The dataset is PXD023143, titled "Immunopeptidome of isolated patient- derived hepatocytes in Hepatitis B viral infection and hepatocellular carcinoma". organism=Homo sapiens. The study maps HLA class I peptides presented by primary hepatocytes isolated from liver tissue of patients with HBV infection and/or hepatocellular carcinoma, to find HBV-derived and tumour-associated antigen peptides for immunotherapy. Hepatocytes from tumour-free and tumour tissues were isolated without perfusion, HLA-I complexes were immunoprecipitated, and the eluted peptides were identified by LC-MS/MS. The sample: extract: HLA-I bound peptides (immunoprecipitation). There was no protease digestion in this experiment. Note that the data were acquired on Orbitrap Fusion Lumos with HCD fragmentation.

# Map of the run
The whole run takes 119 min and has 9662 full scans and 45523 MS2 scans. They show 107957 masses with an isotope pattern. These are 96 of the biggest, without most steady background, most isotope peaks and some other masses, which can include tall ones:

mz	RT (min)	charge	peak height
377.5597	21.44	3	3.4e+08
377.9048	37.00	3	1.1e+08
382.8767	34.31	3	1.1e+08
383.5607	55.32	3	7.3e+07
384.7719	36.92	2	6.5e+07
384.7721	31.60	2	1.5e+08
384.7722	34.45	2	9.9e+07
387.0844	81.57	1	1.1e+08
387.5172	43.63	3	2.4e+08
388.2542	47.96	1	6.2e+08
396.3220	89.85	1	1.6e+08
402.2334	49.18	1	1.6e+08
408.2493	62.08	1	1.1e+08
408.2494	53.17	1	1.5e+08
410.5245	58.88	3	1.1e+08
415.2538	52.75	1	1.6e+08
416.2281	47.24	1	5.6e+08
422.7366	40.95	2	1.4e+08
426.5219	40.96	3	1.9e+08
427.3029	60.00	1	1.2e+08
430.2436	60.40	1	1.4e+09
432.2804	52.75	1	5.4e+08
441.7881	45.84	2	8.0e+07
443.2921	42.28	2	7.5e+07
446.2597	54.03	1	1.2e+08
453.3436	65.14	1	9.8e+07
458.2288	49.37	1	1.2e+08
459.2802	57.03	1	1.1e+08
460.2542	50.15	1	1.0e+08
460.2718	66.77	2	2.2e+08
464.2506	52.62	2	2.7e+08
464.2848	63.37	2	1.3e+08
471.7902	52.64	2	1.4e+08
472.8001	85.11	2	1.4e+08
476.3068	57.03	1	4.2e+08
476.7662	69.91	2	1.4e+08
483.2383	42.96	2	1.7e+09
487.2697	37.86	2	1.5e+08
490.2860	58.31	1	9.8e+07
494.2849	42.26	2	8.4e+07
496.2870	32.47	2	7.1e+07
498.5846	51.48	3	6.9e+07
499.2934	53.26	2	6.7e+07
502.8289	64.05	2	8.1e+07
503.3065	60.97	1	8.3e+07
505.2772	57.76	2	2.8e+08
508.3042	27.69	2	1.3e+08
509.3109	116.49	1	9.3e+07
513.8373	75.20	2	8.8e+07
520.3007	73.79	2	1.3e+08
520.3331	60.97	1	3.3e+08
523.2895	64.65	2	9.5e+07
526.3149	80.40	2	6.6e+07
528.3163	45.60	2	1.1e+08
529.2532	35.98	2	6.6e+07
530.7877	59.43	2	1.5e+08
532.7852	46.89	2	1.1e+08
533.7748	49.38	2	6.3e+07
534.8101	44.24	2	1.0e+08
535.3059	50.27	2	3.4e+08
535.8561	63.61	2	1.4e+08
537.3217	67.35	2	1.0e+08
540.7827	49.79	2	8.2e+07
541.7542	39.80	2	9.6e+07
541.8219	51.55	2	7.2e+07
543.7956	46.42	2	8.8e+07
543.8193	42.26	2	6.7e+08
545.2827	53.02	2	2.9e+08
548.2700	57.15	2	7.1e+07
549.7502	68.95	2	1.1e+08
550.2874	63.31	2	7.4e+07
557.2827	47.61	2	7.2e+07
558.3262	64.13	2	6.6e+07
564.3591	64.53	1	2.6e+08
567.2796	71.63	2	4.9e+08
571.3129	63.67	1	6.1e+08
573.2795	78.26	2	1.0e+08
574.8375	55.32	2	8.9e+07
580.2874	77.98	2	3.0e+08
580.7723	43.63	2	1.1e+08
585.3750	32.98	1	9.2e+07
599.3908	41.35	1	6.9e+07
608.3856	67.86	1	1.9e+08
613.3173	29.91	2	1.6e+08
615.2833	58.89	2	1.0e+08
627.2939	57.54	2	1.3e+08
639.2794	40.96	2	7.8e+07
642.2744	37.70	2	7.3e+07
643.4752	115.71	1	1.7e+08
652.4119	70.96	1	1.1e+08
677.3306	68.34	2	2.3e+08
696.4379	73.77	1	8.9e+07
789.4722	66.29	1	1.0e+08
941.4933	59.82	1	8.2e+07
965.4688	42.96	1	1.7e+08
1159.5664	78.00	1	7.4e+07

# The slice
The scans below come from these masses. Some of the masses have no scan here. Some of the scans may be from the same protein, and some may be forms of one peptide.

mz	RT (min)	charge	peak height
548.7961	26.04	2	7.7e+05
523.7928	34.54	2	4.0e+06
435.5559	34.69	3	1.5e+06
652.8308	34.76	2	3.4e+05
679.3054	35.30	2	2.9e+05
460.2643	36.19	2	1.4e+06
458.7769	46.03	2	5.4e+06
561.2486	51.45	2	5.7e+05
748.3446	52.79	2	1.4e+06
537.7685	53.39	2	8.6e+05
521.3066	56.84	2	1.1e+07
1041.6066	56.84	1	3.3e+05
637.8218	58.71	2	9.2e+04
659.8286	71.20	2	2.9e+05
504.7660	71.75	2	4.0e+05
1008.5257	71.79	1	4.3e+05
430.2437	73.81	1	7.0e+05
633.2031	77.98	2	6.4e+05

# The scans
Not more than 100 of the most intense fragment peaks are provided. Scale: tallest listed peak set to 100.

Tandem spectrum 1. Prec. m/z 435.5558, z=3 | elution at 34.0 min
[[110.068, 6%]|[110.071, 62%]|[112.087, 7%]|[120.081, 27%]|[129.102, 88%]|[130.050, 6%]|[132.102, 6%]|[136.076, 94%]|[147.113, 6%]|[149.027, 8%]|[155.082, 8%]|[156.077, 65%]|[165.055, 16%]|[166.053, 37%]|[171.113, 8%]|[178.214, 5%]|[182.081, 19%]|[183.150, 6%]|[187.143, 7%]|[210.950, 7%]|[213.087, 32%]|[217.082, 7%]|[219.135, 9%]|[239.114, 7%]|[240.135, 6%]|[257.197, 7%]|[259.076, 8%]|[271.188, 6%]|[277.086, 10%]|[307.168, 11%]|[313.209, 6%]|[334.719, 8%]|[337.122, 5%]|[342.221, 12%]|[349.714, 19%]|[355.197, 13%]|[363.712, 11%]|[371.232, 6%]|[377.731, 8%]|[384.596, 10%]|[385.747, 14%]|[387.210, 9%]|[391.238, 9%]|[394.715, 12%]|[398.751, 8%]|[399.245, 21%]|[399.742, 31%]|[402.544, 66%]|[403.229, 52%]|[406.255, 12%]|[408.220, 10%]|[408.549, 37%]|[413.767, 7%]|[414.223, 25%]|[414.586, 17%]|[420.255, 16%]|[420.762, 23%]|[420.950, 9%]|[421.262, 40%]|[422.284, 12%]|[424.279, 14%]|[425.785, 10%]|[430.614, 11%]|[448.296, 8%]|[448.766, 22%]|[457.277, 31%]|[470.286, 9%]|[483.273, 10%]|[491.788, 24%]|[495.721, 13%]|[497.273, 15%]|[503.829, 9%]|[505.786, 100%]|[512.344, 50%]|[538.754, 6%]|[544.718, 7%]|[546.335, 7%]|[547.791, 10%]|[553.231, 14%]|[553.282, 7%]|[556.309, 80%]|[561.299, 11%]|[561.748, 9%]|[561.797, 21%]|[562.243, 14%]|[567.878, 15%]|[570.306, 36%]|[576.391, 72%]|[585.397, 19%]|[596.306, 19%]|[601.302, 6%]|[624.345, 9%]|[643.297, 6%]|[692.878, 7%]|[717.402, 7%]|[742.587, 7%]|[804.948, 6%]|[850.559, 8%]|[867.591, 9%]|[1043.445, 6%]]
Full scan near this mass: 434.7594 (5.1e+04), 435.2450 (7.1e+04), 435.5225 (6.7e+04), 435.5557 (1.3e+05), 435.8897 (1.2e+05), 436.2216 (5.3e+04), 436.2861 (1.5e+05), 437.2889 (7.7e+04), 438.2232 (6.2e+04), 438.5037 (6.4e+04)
ID: RRYHILGNEM[+15.9949]
How sure: confident
Runners-up: none
Annotation: 166.053 [y1 +M[+15.9949]], 313.209 [b2 +RR], 307.168 [b4²⁺ +YH], 363.712 [b5²⁺ +I], 420.255 [b6²⁺ +L], 448.766 [b7²⁺ +G], 505.786 [b8²⁺ +N], 570.306 [b9²⁺ +E], 277.086 [y2-H2O], 596.306 [b4-NH3], 355.197 [b5-NH3²⁺], 497.273 [b8-NH3²⁺], 561.299 [b9-H2O²⁺], 561.797 [b9-NH3²⁺], 414.223 [prec-CH4SO³⁺], 110.071 [immonium H], 112.087 [immonium R-NH3], 136.076 [immonium Y]

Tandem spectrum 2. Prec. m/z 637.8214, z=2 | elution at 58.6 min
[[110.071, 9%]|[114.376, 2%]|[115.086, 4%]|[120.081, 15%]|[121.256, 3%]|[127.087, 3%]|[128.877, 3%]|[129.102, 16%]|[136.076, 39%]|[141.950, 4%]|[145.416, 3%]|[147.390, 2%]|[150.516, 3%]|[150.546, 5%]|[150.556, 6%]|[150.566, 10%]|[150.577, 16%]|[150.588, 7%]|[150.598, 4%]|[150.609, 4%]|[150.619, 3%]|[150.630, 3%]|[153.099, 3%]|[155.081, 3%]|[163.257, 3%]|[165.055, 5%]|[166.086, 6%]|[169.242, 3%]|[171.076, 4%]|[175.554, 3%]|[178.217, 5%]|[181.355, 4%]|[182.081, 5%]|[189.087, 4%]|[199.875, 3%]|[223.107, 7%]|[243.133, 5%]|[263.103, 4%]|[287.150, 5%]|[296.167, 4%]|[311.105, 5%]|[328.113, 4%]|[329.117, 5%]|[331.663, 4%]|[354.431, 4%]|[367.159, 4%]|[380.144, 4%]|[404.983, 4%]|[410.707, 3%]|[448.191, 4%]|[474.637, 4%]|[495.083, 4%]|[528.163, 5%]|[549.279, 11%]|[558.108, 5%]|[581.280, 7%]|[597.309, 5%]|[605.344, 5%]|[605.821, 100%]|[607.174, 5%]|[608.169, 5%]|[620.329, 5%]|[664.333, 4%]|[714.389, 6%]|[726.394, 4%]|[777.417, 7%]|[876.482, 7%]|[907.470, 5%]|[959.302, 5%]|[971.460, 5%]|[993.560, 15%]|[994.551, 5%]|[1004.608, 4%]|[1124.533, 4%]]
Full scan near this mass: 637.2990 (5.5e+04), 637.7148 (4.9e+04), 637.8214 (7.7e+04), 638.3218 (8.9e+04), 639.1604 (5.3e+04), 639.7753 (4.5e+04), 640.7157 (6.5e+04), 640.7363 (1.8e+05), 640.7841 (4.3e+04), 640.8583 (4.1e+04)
ID: no reliable match

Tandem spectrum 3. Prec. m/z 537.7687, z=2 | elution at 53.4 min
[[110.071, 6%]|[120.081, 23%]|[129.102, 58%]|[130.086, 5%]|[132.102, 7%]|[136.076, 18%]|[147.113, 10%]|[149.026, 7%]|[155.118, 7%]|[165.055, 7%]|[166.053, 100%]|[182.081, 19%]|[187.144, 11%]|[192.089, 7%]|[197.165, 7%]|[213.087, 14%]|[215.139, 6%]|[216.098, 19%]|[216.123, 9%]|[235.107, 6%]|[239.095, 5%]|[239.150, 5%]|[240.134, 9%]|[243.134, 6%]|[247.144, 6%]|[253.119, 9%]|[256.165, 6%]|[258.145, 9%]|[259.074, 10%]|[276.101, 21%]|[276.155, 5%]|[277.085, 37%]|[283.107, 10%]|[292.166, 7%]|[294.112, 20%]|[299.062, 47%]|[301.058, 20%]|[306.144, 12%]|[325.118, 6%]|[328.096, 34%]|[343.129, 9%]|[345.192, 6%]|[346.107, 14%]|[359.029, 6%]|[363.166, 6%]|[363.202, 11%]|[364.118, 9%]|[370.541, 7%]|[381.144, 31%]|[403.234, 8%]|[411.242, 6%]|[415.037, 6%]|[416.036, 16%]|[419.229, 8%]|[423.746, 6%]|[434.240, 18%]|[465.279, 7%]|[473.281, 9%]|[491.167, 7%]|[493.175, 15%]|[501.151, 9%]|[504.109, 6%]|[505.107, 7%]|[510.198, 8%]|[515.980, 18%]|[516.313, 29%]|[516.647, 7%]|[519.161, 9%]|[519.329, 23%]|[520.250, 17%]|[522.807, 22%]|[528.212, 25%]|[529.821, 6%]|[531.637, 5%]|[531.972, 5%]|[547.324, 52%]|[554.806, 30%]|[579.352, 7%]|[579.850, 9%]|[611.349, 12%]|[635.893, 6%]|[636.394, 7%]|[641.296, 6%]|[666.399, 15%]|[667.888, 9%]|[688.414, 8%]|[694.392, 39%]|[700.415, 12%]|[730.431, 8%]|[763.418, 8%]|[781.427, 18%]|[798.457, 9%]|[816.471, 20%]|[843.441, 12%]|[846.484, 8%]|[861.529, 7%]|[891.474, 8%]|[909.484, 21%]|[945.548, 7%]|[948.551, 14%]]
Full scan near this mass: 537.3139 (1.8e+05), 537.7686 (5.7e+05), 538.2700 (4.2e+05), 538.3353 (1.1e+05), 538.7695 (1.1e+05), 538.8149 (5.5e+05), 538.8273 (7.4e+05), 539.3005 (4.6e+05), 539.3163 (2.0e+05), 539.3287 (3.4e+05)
ID: KYAALFSQM[+15.9949]
How sure: confident
Runners-up: none
Annotation: 166.053 [y1 +M[+15.9949]], 294.112 [y2 +Q], 381.144 [y3 +S], 528.212 [y4 +F], 641.296 [y5 +L], 292.166 [b2 +KY], 363.202 [b3 +A], 434.240 [b4 +A], 547.324 [b5 +L], 694.392 [b6 +F], 781.427 [b7 +S], 909.484 [b8 +Q], 276.101 [y2-H2O], 277.085 [y2-NH3], 364.118 [y3-NH3], 510.198 [y4-H2O], 345.192 [b3-H2O], 763.418 [b7-H2O], 891.474 [b8-H2O], 519.329 [a5], 666.399 [a6], 256.165 [int(AAL)], 306.144 [int(YAA)], 363.166 [int(FSQ)], 403.234 [int(AALF)], 419.229 [int(YAAL)], 120.081 [immonium F], 136.076 [immonium Y]

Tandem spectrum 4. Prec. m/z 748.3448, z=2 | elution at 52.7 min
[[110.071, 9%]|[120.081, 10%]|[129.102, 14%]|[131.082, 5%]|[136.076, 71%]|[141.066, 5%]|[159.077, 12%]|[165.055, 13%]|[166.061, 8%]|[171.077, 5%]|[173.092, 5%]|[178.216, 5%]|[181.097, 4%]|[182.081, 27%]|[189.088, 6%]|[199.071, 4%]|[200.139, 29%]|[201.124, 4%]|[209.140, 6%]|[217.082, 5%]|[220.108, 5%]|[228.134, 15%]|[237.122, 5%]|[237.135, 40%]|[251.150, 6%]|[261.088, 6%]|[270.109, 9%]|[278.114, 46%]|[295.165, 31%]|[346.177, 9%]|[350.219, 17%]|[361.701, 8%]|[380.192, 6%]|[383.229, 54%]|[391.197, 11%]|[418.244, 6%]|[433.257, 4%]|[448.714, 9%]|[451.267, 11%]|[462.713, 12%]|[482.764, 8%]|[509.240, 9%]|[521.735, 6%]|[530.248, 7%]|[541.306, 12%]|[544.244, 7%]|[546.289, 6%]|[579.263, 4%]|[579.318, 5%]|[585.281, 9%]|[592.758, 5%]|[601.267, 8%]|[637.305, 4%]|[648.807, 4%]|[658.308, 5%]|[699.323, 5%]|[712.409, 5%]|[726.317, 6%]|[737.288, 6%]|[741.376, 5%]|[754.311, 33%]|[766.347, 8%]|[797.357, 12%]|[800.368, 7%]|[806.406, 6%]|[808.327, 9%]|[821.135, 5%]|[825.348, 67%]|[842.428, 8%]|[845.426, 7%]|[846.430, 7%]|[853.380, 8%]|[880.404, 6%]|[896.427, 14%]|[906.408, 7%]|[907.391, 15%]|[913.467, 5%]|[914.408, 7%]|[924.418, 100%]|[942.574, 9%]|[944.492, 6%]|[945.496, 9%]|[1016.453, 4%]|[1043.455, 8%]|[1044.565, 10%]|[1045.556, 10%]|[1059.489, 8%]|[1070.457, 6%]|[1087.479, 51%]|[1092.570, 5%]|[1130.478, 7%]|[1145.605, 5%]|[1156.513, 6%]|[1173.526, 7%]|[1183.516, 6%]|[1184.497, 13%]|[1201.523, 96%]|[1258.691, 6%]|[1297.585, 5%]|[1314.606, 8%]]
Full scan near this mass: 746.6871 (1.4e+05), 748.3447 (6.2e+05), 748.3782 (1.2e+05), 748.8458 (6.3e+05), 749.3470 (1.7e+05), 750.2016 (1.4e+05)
ID: ASENTNHAVYNLY
How sure: confident
Runners-up: none
Annotation: 182.081 [y1 +Y], 295.165 [y2 +L], 159.077 [b2 +AS], 754.311 [b7], 825.348 [b8 +A], 924.418 [b9 +V], 462.713 [b9²⁺], 1087.479 [b10 +Y], 544.244 [b10²⁺], 1201.523 [b11 +N], 601.267 [b11²⁺], 1314.606 [b12 +L], 391.197 [y3-H2O], 141.066 [b2-H2O], 270.109 [b3-H2O], 737.288 [b7-NH3], 808.327 [b8-NH3], 906.408 [b9-H2O], 907.391 [b9-NH3], 1070.457 [b10-NH3], 1183.516 [b11-H2O], 1184.497 [b11-NH3], 592.758 [b11-NH3²⁺], 1297.585 [b12-NH3], 648.807 [b12-H2O²⁺], 131.082 [a2], 726.317 [a7], 797.357 [a8], 896.427 [a9], 1059.489 [a10], 1173.526 [a11], 189.088 [int(SE-CO)], 199.071 [int(SE-H2O)], 200.139 [int(NL-CO)], 217.082 [int(SE)], 228.134 [int(NL)], 278.114 [int(YN)], 110.071 [immonium H], 136.076 [immonium Y]

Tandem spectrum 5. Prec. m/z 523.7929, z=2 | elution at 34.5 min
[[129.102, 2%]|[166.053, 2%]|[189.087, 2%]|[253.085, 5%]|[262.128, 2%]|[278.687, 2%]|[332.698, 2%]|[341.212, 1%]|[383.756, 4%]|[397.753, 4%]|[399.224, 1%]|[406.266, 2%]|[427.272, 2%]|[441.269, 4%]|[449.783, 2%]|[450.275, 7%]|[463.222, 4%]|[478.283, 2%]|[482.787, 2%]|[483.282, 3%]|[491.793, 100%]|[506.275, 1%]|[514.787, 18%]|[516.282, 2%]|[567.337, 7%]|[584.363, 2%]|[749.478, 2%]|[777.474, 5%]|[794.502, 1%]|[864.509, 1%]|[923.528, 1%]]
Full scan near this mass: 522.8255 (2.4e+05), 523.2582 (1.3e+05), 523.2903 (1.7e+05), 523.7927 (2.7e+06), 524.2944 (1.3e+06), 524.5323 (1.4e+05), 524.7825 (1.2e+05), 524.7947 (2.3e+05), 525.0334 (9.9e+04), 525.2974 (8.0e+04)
ID: RRTGIPISM[+15.9949]
How sure: confident
Runners-up: none
Annotation: 166.053 [y1 +M[+15.9949]], 253.085 [y2 +S], 463.222 [y4 +PI], 584.363 [b5], 341.212 [b6²⁺ +P], 794.502 [b7 +I], 397.753 [b7²⁺], 441.269 [b8²⁺ +S], 189.087 [y2-CH4SO], 399.224 [y4-CH4SO], 567.337 [b5-NH3], 332.698 [b6-NH3²⁺], 777.474 [b7-NH3], 864.509 [b8-NH3], 491.793 [prec-CH4SO²⁺], 514.787 [prec-H2O²⁺]

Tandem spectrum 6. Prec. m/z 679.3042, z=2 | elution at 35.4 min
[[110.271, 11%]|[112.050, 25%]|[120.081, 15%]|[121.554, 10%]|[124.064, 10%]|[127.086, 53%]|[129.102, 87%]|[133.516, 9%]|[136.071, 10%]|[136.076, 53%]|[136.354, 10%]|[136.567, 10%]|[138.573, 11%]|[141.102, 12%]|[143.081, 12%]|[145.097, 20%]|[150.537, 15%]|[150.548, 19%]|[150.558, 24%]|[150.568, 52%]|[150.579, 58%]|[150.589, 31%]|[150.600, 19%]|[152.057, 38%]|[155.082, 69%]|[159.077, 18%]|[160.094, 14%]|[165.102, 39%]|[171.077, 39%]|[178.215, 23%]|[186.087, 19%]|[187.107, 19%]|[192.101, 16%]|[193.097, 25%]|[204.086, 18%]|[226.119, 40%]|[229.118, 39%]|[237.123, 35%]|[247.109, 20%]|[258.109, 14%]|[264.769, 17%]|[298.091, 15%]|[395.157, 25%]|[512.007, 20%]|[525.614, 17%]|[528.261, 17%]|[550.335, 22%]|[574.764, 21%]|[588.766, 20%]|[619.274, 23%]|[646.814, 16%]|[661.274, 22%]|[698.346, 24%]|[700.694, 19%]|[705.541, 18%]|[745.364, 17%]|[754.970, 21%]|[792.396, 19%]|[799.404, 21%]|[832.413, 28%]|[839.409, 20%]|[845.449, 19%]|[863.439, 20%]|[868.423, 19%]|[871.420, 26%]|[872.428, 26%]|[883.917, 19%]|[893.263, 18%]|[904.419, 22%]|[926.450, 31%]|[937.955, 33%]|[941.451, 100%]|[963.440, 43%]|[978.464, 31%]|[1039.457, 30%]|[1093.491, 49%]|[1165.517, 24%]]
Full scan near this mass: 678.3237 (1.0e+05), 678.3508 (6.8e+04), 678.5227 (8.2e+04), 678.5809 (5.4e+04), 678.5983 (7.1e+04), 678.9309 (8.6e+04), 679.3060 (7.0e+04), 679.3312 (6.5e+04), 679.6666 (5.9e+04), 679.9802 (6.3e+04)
ID: unidentified

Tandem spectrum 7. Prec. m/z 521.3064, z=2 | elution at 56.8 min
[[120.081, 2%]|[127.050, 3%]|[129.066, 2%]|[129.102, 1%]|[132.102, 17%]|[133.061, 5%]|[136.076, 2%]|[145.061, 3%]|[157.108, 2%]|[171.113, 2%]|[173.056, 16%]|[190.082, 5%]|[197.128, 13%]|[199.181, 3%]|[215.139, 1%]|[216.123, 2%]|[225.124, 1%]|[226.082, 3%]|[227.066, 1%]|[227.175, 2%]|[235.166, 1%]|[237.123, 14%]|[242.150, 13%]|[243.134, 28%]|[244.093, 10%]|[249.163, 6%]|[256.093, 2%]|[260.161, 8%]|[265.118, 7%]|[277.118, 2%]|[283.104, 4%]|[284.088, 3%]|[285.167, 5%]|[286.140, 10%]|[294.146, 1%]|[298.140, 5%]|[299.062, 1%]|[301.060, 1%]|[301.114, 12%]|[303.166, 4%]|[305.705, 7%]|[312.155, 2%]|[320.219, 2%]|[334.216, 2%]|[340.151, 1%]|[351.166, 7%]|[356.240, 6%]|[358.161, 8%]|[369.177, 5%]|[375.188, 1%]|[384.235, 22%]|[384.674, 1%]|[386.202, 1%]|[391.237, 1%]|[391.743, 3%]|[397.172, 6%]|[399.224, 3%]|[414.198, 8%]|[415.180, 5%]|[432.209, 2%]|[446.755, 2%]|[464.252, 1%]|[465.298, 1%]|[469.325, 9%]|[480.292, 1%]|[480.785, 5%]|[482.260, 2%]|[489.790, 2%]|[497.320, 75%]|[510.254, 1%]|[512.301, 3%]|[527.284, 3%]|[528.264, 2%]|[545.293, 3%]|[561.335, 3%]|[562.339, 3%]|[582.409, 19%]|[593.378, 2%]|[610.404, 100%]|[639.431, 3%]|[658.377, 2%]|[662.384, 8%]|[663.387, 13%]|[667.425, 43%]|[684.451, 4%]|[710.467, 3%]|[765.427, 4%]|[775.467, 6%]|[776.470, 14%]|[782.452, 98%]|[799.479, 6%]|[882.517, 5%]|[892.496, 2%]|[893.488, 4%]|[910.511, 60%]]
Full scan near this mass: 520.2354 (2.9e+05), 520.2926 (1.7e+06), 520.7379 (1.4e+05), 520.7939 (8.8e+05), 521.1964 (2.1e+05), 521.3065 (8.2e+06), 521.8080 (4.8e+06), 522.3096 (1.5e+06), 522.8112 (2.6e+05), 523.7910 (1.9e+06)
ID: RQVLLGDQI
How sure: confident
Runners-up: none
Annotation: 132.102 [y1 +I], 260.161 [y2 +Q], 375.188 [y3 +D], 432.209 [y4 +G], 545.293 [y5 +L], 658.377 [y6 +L], 285.167 [b2 +RQ], 384.235 [b3 +V], 497.320 [b4 +L], 249.163 [b4²⁺], 610.404 [b5 +L], 305.705 [b5²⁺], 667.425 [b6 +G], 334.216 [b6²⁺], 782.452 [b7 +D], 910.511 [b8 +Q], 242.150 [y2-H2O], 243.134 [y2-NH3], 358.161 [y3-NH3], 414.198 [y4-H2O], 415.180 [y4-NH3], 527.284 [y5-H2O], 528.264 [y5-NH3], 480.292 [b4-NH3], 593.378 [b5-NH3], 765.427 [b7-NH3], 892.496 [b8-H2O], 893.488 [b8-NH3], 446.755 [b8-H2O²⁺], 356.240 [a3], 469.325 [a4], 582.409 [a5], 639.431 [a6], 882.517 [a8], 512.301 [prec-H2O²⁺], 145.061 [int(GD-CO)], 171.113 [int(LG)], 173.056 [int(GD)], 199.181 [int(LL-CO)], 227.175 [int(LL)], 244.093 [int(DQ)], 286.140 [int(LGD)], 301.114 [int(GDQ)], 399.224 [int(LLGD)]

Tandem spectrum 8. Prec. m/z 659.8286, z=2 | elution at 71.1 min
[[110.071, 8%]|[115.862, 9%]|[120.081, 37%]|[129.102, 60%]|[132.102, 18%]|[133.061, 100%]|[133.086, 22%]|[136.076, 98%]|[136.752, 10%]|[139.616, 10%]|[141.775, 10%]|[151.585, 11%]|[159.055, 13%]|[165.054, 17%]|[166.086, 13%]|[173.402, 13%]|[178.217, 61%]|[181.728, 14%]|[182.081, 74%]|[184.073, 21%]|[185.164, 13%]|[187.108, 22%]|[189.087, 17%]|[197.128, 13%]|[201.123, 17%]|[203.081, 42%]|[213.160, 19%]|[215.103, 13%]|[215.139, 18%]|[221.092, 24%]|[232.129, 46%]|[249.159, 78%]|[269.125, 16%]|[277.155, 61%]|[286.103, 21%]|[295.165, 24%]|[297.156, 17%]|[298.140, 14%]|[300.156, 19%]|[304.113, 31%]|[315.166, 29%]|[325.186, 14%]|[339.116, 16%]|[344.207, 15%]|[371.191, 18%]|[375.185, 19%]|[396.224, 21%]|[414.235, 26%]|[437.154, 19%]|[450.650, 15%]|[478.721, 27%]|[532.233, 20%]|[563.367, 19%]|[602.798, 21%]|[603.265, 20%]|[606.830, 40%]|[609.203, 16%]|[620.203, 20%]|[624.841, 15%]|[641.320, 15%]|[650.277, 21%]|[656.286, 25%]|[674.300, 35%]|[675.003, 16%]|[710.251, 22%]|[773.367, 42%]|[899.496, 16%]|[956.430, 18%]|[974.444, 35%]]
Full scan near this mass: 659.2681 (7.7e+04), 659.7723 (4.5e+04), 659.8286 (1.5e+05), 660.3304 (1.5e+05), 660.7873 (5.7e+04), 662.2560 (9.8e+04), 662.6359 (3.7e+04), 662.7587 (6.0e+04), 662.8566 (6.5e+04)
ID: STDVEAAVNSLVN
How sure: confident
Runners-up: none
Annotation: 133.061 [y1 +N], 232.129 [y2 +V], 189.087 [b2 +ST], 304.113 [b3 +D], 603.265 [b6 +VEA], 674.300 [b7 +A], 773.367 [b8 +V], 974.444 [b10 +NS], 215.103 [y2-NH3], 414.235 [y4-H2O], 286.103 [b3-H2O], 656.286 [b7-H2O], 956.430 [b10-H2O], 297.156 [int(NSL-H2O)], 300.156 [int(VEA)], 315.166 [int(NSL)], 371.191 [int(VEAA)]

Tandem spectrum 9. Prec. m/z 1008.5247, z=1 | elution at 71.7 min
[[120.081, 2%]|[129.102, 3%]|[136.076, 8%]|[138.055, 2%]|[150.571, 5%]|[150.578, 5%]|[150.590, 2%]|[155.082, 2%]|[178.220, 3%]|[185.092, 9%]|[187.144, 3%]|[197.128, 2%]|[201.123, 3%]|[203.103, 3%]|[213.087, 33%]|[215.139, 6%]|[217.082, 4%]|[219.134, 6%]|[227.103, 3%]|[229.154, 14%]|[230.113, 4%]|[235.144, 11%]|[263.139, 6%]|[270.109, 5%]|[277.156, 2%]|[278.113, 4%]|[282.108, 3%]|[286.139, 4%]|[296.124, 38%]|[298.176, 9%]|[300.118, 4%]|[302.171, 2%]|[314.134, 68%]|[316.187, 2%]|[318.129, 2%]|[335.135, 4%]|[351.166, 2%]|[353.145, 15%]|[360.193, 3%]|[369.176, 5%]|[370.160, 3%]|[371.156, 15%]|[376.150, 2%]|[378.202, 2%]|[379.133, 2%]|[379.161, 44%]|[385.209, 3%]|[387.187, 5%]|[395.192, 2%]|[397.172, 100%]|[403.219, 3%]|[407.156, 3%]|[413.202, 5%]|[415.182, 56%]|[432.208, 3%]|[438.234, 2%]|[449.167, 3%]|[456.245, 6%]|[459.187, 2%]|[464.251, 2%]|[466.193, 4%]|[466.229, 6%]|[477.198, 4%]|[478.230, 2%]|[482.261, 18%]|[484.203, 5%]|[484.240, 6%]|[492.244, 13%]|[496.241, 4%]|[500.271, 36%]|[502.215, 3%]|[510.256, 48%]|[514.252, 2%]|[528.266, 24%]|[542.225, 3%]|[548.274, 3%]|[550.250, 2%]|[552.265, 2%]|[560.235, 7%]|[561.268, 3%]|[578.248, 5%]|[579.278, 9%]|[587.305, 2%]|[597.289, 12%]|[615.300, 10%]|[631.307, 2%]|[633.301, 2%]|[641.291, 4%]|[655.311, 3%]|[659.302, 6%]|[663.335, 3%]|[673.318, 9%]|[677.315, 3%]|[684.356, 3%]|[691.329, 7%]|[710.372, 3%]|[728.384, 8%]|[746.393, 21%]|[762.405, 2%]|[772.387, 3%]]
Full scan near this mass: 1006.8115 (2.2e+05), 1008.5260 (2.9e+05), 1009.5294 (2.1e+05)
ID: YVPDTTISL
How sure: fairly confident
Runners-up: VYAEDIVSI - doubtful
More than one peptide fits the precursor and some of the fragments.
Annotation (best match): 219.134 [y2 +SL], 746.393 [y7], 263.139 [b2 +YV], 360.193 [b3 +P], 677.315 [b6 +DTT], 201.123 [y2-H2O], 728.384 [y7-H2O], 659.302 [b6-H2O], 772.387 [b7-H2O], 235.144 [a2], 136.076 [immonium Y]

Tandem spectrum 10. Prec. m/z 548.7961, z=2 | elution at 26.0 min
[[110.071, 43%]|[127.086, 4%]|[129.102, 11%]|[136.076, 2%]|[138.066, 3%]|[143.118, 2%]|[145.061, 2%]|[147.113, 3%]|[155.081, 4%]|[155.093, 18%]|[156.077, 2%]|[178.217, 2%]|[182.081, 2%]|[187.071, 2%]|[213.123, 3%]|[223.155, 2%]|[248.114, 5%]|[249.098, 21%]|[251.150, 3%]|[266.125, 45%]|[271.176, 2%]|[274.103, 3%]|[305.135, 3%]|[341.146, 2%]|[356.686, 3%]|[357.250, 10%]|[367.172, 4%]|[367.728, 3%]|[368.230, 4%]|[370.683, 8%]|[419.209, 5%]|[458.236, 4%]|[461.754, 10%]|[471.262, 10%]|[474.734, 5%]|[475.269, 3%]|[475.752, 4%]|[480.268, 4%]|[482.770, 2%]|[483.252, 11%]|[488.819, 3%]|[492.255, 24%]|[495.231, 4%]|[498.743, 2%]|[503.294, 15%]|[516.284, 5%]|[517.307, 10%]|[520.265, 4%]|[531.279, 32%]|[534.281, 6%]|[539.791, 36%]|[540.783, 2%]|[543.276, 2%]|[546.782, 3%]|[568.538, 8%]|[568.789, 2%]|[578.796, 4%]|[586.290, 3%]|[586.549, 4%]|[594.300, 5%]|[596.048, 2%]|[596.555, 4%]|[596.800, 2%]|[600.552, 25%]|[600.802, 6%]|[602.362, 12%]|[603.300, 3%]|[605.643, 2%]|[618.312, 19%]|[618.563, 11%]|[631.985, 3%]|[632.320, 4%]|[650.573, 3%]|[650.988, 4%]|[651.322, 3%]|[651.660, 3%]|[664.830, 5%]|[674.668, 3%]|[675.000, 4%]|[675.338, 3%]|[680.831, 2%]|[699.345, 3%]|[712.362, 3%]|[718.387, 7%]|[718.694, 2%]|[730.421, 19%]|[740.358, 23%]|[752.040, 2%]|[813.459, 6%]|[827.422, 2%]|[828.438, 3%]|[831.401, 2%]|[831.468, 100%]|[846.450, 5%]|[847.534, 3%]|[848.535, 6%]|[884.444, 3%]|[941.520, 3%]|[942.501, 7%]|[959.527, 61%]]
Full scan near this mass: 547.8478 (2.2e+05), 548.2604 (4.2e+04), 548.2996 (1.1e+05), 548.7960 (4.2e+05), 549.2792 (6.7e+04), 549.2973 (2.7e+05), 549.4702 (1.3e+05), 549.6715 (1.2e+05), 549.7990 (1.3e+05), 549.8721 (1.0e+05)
ID: HQTQVSQRL
How sure: confident
Runners-up: none
Annotation: 503.294 [y4], 602.362 [y5 +V], 730.421 [y6 +Q], 831.468 [y7 +T], 959.527 [y8 +Q], 480.268 [y8²⁺], 266.125 [b2 +HQ], 367.172 [b3 +T], 495.231 [b4 +Q], 594.300 [b5 +V], 483.252 [b8²⁺ +SQR], 271.176 [y2-NH3], 813.459 [y7-H2O], 941.520 [y8-H2O], 942.501 [y8-NH3], 471.262 [y8-H2O²⁺], 248.114 [b2-H2O], 249.098 [b2-NH3], 474.734 [b8-NH3²⁺], 539.791 [prec-H2O²⁺], 110.071 [immonium H]

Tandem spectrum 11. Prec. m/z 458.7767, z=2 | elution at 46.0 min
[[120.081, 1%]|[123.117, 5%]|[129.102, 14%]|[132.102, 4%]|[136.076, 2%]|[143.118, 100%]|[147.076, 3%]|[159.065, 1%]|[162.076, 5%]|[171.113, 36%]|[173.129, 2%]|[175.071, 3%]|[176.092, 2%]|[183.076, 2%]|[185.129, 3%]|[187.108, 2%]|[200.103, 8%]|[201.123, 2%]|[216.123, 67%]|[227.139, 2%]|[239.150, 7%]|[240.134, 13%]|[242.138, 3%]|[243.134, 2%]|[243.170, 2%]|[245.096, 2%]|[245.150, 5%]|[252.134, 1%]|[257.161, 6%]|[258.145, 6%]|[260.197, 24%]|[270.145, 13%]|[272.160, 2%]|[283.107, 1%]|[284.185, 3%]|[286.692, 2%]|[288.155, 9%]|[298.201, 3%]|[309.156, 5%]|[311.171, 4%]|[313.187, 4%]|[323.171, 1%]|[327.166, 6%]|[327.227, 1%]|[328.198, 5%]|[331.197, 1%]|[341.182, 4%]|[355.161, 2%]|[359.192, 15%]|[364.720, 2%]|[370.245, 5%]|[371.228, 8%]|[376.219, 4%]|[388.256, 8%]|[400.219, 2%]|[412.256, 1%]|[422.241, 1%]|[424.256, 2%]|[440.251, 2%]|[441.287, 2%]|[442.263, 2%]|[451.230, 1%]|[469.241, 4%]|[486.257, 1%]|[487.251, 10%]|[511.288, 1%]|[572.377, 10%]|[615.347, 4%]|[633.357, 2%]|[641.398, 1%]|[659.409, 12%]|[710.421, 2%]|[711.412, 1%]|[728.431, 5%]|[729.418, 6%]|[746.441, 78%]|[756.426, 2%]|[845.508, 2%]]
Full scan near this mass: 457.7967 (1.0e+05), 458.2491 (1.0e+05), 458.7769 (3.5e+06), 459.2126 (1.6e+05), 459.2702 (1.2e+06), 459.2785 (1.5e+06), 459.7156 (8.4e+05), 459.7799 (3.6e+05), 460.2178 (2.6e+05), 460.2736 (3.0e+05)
ID: AVSSIAQKI
How sure: confident
Runners-up: none
Annotation: 132.102 [y1 +I], 260.197 [y2 +K], 388.256 [y3 +Q], 572.377 [y5 +IA], 286.692 [y5²⁺], 659.409 [y6 +S], 746.441 [y7 +S], 845.508 [y8 +V], 171.113 [b2 +AV], 258.145 [b3 +S], 243.170 [y2-NH3], 370.245 [y3-H2O], 371.228 [y3-NH3], 442.263 [y4-NH3], 641.398 [y6-H2O], 728.431 [y7-H2O], 729.418 [y7-NH3], 364.720 [y7-H2O²⁺], 240.134 [b3-H2O], 327.166 [b4-H2O], 440.251 [b5-H2O], 511.288 [b6-H2O], 143.118 [a2], 147.076 [int(SS-CO)], 173.129 [int(SI-CO)], 175.071 [int(SS)], 185.129 [int(IA)], 187.108 [int(VS)], 200.103 [int(AQ)], 201.123 [int(SI)], 257.161 [int(QK)], 270.145 [int(SSI-H2O)], 272.160 [int(SIA)], 288.155 [int(SSI)], 313.187 [int(IAQ)], 328.198 [int(AQK)], 359.192 [int(SSIA)], 400.219 [int(SIAQ)]

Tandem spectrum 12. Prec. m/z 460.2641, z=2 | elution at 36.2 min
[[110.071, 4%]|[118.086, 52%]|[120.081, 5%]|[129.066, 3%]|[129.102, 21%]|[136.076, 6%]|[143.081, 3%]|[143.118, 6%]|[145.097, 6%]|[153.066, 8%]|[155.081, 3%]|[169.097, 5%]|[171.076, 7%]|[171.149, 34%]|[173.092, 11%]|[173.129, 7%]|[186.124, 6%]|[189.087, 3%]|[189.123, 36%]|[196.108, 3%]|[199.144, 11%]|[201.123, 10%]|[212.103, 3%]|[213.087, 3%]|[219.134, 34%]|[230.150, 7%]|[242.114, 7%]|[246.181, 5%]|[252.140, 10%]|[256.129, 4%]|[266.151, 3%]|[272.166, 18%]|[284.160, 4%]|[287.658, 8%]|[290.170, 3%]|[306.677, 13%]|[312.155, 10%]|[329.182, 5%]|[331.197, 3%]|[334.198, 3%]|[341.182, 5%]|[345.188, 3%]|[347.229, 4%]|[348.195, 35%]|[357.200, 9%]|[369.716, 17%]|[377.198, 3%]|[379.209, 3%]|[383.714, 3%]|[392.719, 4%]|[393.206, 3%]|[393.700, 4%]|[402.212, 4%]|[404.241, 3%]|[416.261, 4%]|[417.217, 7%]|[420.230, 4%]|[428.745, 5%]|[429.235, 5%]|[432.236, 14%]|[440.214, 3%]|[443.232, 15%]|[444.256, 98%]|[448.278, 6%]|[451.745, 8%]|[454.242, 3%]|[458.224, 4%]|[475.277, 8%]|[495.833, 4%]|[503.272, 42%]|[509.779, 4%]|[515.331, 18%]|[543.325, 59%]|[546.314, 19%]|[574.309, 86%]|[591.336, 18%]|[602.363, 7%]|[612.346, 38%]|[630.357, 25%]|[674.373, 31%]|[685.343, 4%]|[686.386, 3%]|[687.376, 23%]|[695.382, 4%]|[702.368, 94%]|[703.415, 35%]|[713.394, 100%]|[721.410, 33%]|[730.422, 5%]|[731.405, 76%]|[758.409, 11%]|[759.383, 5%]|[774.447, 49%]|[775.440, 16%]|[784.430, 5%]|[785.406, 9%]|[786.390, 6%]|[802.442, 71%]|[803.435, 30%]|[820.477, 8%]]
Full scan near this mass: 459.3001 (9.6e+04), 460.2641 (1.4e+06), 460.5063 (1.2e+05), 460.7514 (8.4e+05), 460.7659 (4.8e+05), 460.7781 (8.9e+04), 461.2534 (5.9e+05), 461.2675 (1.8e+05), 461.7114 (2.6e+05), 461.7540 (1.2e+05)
ID: RSTVVSTAV
How sure: confident
Runners-up: none
Annotation: 118.086 [y1 +V], 189.123 [y2 +A], 290.170 [y3 +T], 345.188 [b3 +RST], 444.256 [b4 +V], 543.325 [b5 +V], 272.166 [b5²⁺], 630.357 [b6 +S], 731.405 [b7 +T], 802.442 [b8 +A], 612.346 [b6-H2O], 306.677 [b6-H2O²⁺], 713.394 [b7-H2O], 357.200 [b7-H2O²⁺], 784.430 [b8-H2O], 392.719 [b8-H2O²⁺], 416.261 [a4], 515.331 [a5], 602.363 [a6], 703.415 [a7], 774.447 [a8]
Another precursor seems to contribute: RQFAAQTV, charge 2, m/z 460.75; its peaks: 219.134 [y2], 432.236 [b3], 503.272 [b4], 574.309 [b5], 702.368 [b6]

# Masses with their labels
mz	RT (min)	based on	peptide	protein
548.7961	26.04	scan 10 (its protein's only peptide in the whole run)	HQTQVSQRL	TBRG4 (rests on one peptide)
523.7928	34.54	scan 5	RRTGIPISM[+15.9949]	FBXO21
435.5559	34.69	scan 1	RRYHILGNEM[+15.9949]	KLHL24
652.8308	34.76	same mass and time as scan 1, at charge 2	RRYHILGNEM[+15.9949]	KLHL24
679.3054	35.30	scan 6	unknown	-
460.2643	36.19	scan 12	RSTVVSTAV	XDH
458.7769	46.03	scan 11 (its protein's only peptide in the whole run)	AVSSIAQKI	NDUFS1 (rests on one peptide)
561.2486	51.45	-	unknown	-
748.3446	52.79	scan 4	ASENTNHAVYNLY	USP2
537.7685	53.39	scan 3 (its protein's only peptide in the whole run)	KYAALFSQM[+15.9949]	SAMD4B (or a close relative) (rests on one peptide)
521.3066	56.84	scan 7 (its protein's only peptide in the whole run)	RQVLLGDQI	PSMB6 (rests on one peptide)
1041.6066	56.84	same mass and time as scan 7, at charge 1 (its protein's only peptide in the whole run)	RQVLLGDQI	PSMB6 (rests on one peptide)
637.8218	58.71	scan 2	unknown	-
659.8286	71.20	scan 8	STDVEAAVNSLVN	FTL
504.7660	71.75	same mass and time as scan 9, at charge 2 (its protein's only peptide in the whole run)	YVPDTTISL	SAMD9 (rests on one peptide)
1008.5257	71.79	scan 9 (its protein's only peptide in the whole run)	YVPDTTISL	SAMD9 (rests on one peptide)
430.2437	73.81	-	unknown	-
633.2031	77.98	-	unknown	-